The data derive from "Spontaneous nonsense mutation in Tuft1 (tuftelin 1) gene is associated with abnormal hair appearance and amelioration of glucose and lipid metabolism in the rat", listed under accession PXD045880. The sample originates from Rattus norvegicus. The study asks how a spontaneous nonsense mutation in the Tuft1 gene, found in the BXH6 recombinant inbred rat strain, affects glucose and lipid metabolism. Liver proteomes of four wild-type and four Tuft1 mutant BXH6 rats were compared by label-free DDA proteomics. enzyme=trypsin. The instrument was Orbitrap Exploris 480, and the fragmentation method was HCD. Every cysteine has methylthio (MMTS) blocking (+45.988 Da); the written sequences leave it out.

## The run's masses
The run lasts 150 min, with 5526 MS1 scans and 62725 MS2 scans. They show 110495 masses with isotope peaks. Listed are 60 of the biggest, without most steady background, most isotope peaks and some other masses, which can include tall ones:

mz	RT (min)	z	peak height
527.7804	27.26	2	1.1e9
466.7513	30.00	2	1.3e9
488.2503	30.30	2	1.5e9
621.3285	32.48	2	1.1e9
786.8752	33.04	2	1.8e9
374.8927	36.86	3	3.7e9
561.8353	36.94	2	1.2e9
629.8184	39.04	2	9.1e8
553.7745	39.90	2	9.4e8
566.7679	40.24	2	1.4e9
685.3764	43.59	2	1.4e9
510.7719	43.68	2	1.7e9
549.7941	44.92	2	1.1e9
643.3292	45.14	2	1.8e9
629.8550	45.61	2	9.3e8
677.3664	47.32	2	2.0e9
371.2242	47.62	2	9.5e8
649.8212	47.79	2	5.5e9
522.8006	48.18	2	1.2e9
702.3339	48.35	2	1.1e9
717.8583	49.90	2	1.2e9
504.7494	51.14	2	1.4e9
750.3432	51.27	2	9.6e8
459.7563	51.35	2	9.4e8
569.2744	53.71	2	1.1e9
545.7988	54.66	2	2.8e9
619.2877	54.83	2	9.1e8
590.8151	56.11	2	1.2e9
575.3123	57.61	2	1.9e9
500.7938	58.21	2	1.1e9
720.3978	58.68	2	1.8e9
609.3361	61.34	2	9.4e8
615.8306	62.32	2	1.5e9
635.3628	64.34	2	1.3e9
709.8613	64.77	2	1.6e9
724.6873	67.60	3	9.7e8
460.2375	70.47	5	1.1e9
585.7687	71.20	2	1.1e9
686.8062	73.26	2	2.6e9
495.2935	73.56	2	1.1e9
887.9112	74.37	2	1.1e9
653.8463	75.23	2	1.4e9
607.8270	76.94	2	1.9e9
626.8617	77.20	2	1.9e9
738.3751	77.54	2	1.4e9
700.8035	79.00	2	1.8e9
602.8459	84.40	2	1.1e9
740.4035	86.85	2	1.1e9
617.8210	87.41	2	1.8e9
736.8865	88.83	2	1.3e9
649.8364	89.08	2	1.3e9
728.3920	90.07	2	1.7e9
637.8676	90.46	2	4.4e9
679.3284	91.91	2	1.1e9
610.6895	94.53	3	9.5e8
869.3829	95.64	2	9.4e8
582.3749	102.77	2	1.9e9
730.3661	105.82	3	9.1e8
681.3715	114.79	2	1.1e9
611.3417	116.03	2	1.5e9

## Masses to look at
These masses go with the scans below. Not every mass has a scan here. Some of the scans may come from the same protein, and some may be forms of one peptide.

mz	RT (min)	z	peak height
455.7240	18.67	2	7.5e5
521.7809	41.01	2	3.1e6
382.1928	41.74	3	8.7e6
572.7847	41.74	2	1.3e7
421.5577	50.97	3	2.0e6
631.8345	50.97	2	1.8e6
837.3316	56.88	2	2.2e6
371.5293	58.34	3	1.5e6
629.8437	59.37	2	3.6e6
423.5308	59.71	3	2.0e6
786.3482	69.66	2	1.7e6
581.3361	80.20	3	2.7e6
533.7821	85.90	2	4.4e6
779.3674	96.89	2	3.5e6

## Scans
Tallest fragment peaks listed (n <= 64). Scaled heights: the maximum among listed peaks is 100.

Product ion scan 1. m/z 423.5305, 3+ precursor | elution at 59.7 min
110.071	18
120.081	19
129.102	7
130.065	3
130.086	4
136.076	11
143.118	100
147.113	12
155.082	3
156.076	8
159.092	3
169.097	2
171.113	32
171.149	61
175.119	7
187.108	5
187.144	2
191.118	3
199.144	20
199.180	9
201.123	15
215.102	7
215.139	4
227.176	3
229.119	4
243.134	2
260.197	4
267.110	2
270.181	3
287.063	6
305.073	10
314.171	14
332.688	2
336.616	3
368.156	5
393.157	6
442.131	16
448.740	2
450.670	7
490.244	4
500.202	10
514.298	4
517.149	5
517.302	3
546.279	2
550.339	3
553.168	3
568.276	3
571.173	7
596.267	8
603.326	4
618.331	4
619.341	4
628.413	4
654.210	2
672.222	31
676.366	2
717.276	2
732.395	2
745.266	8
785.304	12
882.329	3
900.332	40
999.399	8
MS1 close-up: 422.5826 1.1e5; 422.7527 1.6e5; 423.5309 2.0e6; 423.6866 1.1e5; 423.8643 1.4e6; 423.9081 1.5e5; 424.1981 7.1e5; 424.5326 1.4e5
Plausible peptides:
#1 AVVVDITEHCH 99%
Explained peaks: imm. H at 110.071; a2 at 143.118; y1 at 156.076; b2 at 171.113; internal VV-CO at 171.149; internal VD-CO at 187.108; internal IT-CO at 187.144; internal VV at 199.144; internal DI-CO at 201.123; internal VD at 215.102; internal IT at 215.139; internal DI at 229.119; internal EH at 267.110; b3 at 270.181; y2-H2O at 287.063; y2 at 305.073; internal VVD at 314.171; y5 2+ at 336.616; internal TEH at 368.156; y6 2+ at 393.157; y3 at 442.131; y7 2+ at 450.670; y8 2+ at 500.202; internal TEHC at 517.149; y4-H2O at 553.168; y4 at 571.173; y5-H2O at 654.210; y5 at 672.222; y6 at 785.304; y7-H2O at 882.329; y7 at 900.332; y8 at 999.399

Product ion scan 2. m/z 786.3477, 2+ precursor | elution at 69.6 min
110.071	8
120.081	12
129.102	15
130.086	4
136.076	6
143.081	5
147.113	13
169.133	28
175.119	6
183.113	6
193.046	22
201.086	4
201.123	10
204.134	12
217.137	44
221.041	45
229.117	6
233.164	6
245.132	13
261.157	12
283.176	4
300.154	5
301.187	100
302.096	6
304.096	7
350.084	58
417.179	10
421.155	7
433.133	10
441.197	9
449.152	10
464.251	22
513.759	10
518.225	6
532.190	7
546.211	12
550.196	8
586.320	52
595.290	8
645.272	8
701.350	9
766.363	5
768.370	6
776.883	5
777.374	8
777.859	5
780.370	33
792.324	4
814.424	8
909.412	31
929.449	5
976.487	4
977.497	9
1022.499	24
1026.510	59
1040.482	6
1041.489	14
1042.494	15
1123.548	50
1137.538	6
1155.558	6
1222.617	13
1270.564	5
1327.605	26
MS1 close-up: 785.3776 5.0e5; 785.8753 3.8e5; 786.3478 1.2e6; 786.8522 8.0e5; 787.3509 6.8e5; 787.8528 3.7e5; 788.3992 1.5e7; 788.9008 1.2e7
Plausible peptides:
#1 CAEVTLEGQMYPGK 99%
Explained peaks: y1-H2O at 129.102; y1-NH3 at 130.086; imm. Y at 136.076; y1 at 147.113; internal VT-H2O at 183.113; a2 at 193.046; internal AE at 201.086; internal VT at 201.123; y2 at 204.134; b2 at 221.041; internal EV at 229.117; y3-H2O at 283.176; internal AEV at 300.154; y3 at 301.187; b3 at 350.084; a4 at 421.155; b4 at 449.152; y4 at 464.251; b5-H2O at 532.190; b5 at 550.196; y5 at 595.290; b6-H2O at 645.272; y7 at 780.370; b7 at 792.324; y8 at 909.412; y9 at 1022.499; y10 at 1123.548; y11 at 1222.617

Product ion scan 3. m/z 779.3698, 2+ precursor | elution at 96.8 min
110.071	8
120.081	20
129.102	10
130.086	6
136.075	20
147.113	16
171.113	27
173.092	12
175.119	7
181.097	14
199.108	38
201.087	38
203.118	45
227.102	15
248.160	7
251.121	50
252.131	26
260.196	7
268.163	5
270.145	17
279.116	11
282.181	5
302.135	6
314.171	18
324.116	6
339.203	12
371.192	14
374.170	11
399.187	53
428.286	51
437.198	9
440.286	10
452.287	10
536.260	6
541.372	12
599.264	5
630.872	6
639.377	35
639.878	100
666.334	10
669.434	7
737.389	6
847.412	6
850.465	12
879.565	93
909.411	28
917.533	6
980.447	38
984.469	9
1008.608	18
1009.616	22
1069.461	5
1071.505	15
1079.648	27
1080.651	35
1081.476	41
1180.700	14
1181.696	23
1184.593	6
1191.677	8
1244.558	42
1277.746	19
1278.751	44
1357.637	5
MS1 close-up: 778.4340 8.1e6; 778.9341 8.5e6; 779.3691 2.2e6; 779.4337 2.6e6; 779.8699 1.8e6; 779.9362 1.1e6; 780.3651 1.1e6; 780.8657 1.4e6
Plausible peptides:
#1 EAIYTAMNQVLCR 99%
Explained peaks: imm. Y at 136.075; a2 at 173.092; y1 at 175.119; b2 at 201.087; b3 at 314.171; y2 at 324.116; y3 at 437.198; y7 at 909.411; y8 at 980.447; y10 at 1244.558; y11 at 1357.637

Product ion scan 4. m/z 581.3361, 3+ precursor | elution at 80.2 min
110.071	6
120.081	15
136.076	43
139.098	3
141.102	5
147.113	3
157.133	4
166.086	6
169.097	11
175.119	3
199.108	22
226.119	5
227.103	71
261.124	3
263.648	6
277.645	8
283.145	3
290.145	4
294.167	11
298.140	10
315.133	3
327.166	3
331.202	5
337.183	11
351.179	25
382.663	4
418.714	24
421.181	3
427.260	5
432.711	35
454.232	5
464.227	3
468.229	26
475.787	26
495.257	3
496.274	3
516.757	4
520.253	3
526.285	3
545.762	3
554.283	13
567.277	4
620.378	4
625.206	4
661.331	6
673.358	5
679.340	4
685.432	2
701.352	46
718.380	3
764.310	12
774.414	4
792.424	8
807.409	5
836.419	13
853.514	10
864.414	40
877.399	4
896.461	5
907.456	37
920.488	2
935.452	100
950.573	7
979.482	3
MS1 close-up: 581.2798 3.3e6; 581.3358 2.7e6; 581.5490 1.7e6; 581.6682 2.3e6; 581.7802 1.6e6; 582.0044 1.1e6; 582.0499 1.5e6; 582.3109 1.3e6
Plausible peptides:
#1 SPAAPAPSLPPAAAVLPSK 90%
Explained peaks: y1 at 147.113; b4 at 327.166; y9 2+ at 427.260; y10 2+ at 475.787; b6 at 495.257; b8-H2O at 661.331; b8 at 679.340; b9-H2O at 774.414; b9 at 792.424; y9 at 853.514; y10 at 950.573

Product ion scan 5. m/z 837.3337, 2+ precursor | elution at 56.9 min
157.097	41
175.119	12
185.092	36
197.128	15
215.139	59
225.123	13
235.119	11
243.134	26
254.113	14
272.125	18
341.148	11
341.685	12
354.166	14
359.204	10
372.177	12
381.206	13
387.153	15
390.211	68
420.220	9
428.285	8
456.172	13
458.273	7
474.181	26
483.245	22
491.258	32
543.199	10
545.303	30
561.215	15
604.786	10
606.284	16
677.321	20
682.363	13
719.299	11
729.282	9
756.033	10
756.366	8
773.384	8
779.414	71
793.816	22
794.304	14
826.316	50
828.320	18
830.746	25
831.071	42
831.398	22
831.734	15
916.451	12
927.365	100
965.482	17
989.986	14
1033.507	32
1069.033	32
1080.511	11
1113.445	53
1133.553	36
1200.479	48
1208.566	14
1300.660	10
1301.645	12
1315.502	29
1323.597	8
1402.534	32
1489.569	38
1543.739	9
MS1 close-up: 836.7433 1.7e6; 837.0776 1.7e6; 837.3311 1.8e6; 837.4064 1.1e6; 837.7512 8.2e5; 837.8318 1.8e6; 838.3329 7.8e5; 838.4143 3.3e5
Plausible peptides:
#1 SPSSDSWTCADASTGR 99%
Explained peaks: a2 at 157.097; y1 at 175.119; b2 at 185.092; b3-H2O at 254.113; b3 at 272.125; b4-H2O at 341.148; internal PSSD at 387.153; y4 at 420.220; b5-H2O at 456.172; b5 at 474.181; y5 at 491.258; b6-H2O at 543.199; b6 at 561.215; y6 at 606.284; y7 at 677.321; b7-H2O at 729.282; y15 2+ at 793.816; y8 at 826.316; p-H2O 2+ at 828.320; y9 at 927.365; y10 at 1113.445; y11 at 1200.479; y12 at 1315.502; y13 at 1402.534; y14 at 1489.569

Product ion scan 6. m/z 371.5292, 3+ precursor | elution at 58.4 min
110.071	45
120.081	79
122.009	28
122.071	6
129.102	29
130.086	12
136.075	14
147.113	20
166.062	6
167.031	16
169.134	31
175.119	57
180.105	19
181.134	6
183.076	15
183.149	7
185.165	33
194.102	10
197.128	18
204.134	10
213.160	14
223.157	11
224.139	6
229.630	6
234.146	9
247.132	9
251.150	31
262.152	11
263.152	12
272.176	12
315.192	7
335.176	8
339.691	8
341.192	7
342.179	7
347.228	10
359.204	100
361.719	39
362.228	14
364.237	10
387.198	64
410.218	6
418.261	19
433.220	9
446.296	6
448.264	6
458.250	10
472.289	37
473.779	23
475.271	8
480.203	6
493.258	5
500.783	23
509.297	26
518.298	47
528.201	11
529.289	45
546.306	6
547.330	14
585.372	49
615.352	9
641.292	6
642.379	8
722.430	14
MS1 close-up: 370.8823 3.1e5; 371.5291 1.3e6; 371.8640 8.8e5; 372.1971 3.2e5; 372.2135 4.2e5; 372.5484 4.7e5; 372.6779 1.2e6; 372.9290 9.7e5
Plausible peptides:
#1 CQLHLLPSR 99%
Explained peaks: imm. H at 110.071; a1 at 122.009; y1 at 175.119; y3 2+ at 180.105; y2 at 262.152; y3-H2O at 341.192; y3-NH3 at 342.179; y3 at 359.204; y6 2+ at 361.719; internal LHL at 364.237; y7 2+ at 418.261; y4 at 472.289; y8-NH3 2+ at 473.779; b4 at 528.201; y5 at 585.372; b5 at 641.292; y6 at 722.430

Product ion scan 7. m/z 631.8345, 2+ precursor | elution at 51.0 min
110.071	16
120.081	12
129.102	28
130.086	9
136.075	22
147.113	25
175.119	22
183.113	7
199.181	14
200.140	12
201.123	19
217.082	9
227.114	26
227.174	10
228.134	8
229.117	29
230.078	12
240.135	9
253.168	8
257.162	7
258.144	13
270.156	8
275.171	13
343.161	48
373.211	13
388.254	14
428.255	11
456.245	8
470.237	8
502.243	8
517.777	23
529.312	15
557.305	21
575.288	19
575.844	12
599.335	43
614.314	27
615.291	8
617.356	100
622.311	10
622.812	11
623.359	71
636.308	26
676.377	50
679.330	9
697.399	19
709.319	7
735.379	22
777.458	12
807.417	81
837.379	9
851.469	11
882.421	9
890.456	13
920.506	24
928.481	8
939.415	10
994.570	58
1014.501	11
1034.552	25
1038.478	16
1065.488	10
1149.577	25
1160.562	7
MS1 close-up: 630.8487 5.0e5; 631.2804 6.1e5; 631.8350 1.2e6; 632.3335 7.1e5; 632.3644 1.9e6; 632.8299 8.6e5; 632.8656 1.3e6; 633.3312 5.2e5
Plausible peptides:
#1 LDNLMFRPEK 99%
Explained peaks: imm. F at 120.081; y1-H2O at 129.102; y1-NH3 at 130.086; y1 at 147.113; a2 at 201.123; b2 at 229.117; y2-H2O at 258.144; b3 at 343.161; y3 at 373.211; b4 at 456.245; y8 2+ at 517.777; y4 at 529.312; y9 2+ at 575.288; y5 at 676.377; y6 at 807.417; b7 at 890.456; y7 at 920.506; y8 at 1034.552; y9 at 1149.577

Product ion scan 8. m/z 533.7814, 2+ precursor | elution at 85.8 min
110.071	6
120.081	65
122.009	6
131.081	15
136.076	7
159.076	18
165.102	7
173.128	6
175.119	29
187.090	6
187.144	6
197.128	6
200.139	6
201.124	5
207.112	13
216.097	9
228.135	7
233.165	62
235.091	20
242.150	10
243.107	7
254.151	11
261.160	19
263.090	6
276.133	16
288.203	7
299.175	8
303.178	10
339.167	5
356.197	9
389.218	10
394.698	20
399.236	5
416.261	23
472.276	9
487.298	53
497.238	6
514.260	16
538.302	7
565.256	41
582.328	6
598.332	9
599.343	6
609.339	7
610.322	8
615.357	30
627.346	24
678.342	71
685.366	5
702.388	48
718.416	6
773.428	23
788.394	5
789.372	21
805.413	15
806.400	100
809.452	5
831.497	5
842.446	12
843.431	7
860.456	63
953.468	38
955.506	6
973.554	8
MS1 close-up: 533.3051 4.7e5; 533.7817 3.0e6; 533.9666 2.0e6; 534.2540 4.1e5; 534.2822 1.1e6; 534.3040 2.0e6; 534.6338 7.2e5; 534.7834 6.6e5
Plausible peptides:
#1 IFQLCLQR 99%
Explained peaks: imm. F at 120.081; y1 at 175.119; a2 at 233.165; internal QL at 242.150; b2 at 261.160; internal LC at 263.090; internal FQ at 276.133; y2 at 303.178; b3 at 389.218; y3-NH3 at 399.236; y3 at 416.261; y4 at 565.256; y5 at 678.342; y6-NH3 at 789.372; y6 at 806.400; y7 at 953.468
Probable second peptide in the scan: ASLQNLLSASQAQLR, 3+, precursor 533.97. Ions: b2 at 159.076; y2 at 288.203; y4 at 487.298; b5 at 514.260; y5 at 615.357; b6 at 627.346; y6 at 702.388; y7 at 773.428; y8 at 860.456

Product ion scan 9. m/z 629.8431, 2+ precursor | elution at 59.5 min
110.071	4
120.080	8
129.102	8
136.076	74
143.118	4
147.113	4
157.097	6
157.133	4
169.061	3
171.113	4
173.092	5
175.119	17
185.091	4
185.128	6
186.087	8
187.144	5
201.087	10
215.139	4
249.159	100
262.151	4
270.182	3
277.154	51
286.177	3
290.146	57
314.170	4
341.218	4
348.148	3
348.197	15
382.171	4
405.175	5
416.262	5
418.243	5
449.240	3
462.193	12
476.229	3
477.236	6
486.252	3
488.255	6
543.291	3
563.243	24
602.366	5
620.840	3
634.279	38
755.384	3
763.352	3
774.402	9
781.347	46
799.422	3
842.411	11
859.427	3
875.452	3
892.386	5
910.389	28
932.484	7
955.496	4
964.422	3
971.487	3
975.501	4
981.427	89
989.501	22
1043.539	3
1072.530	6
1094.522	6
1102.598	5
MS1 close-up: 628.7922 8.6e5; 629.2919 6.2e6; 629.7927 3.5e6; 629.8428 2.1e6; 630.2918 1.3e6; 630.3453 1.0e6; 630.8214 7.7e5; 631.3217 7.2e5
Plausible peptides:
#1 GVLGGTGDALGVSR 90%
Explained peaks: a2 at 129.102; b2 at 157.097; y1 at 175.119; y2 at 262.151; b3 at 270.182; y4 at 418.243; y11-H2O 2+ at 486.252; y12-NH3 2+ at 543.291; y6 at 602.366; p-H2O 2+ at 620.840; y8 at 774.402; y9 at 875.452; y10 at 932.484; y11-H2O at 971.487; y11 at 989.501; y12 at 1102.598

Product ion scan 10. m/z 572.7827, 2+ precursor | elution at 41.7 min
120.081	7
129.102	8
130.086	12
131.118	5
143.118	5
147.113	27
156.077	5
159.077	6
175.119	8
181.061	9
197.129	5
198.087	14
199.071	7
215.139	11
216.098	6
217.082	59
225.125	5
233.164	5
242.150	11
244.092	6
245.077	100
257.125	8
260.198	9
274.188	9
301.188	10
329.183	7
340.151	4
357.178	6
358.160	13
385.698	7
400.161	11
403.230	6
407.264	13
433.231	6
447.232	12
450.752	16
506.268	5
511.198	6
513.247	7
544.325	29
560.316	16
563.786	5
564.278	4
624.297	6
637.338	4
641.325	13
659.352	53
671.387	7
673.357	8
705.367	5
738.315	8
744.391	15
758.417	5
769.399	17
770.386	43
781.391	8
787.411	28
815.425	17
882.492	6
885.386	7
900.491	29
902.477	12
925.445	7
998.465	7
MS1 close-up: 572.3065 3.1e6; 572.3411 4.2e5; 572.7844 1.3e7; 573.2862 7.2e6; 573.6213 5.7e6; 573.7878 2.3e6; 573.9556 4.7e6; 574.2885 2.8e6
Plausible peptides:
#1 VEEQDHFLK 90%
Explained peaks: imm. F at 120.081; y1-H2O at 129.102; y1-NH3 at 130.086; y1 at 147.113; y2 at 260.198; b3-H2O at 340.151; b3 at 358.160; y6-NH3 2+ at 385.698; internal DHF at 400.161; y3 at 407.264; internal DHFL at 513.247; y4 at 544.325; p-H2O 2+ at 563.786; p-NH3 2+ at 564.278; y5 at 659.352; b6 at 738.315; y6-H2O at 769.399; y6-NH3 at 770.386; y6 at 787.411; b7 at 885.386; b8 at 998.465

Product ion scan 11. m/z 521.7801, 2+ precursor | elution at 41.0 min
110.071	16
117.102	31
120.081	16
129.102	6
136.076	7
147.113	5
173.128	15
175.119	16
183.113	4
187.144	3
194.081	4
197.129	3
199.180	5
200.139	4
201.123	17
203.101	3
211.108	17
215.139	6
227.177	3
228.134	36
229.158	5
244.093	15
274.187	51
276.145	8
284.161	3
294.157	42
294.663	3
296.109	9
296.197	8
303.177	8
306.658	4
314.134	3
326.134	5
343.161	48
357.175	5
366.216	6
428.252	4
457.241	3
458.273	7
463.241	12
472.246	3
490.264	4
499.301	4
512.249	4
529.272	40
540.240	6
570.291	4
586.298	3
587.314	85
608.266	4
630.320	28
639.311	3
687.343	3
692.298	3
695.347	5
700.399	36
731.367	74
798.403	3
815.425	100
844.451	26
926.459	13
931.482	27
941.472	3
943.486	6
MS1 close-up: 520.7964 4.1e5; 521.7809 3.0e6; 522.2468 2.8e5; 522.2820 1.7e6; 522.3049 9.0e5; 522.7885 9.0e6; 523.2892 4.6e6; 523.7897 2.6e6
Plausible peptides:
#1 VQDLPTDVR 99%
Explained peaks: y1 at 175.119; a2 at 200.139; b2-NH3 at 211.108; b2 at 228.134; internal QD at 244.093; y2 at 274.187; internal PTD at 314.134; b3-NH3 at 326.134; b3 at 343.161; internal QDL at 357.175; y8-H2O 2+ at 463.241; y8 2+ at 472.246; y4 at 490.264; y5-NH3 at 570.291; y5 at 587.314; y6 at 700.399; y7-NH3 at 798.403; y7 at 815.425; y8-NH3 at 926.459; y8 at 943.486

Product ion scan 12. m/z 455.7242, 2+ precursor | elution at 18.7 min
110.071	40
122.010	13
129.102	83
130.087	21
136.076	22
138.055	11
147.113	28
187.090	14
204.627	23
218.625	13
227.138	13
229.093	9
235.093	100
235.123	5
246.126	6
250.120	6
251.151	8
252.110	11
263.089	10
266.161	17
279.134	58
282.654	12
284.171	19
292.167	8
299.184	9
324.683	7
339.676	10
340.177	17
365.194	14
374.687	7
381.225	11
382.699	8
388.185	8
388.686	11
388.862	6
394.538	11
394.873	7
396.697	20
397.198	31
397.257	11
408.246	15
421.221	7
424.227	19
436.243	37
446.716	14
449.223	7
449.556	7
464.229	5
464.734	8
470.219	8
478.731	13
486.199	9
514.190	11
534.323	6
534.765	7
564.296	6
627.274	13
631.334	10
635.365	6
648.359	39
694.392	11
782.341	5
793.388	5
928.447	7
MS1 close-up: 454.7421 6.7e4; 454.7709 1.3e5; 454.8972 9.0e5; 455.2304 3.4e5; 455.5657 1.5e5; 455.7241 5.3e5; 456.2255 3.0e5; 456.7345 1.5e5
Plausible peptides:
#1 CINHLHK 99%
Explained peaks: imm. H at 110.071; a1 at 122.010; y1-H2O at 129.102; y1-NH3 at 130.087; y1 at 147.113; a2 at 235.093; b2 at 263.089; y2-H2O at 266.161; y2 at 284.171; y5 2+ at 324.683; internal INH at 365.194; y6 2+ at 381.225; y3 at 397.257; p-H2O 2+ at 446.716; a4 at 486.199; b4 at 514.190; b5 at 627.274; y5-NH3 at 631.334; y5 at 648.359

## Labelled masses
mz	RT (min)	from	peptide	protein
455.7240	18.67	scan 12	CINHLHK	Safb
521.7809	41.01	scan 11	VQDLPTDVR	Pex6
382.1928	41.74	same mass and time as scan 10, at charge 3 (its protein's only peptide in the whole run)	VEEQDHFLK	Gle1l1 (rests on one peptide)
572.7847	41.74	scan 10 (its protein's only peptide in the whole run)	VEEQDHFLK	Gle1l1 (rests on one peptide)
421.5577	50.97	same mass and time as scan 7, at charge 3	LDNLMFRPEK	Acad10
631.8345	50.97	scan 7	LDNLMFRPEK	Acad10
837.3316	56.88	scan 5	SPSSDSWTCADASTGR	Arfgap1
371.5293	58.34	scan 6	CQLHLLPSR	Preb
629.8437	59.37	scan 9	GVLGGTGDALGVSR	Pex6
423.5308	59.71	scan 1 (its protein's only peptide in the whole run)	AVVVDITEHCH	Slc31a1 (rests on one peptide)
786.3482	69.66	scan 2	CAEVTLEGQMYPGK	Mesd
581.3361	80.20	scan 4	SPAAPAPSLPPAAAVLPSK	Rtn4 (or a close relative)
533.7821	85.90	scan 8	IFQLCLQR	Acad10
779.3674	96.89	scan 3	EAIYTAMNQVLCR	Acad10

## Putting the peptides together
- Scans 3, 7 and 8: 3 peptides of Acyl-CoA dehydrogenase family, member 10 (Acad10, A0ABZ3NNP8). These scans cover residues 193-200, 385-397 and 466-475 of its 1100 residues.
- Scans 9 and 11: 2 peptides of Peroxisomal ATPase PEX6 (Pex6, P54777). These scans cover residues 196-209 and 576-584 of its 978 residues.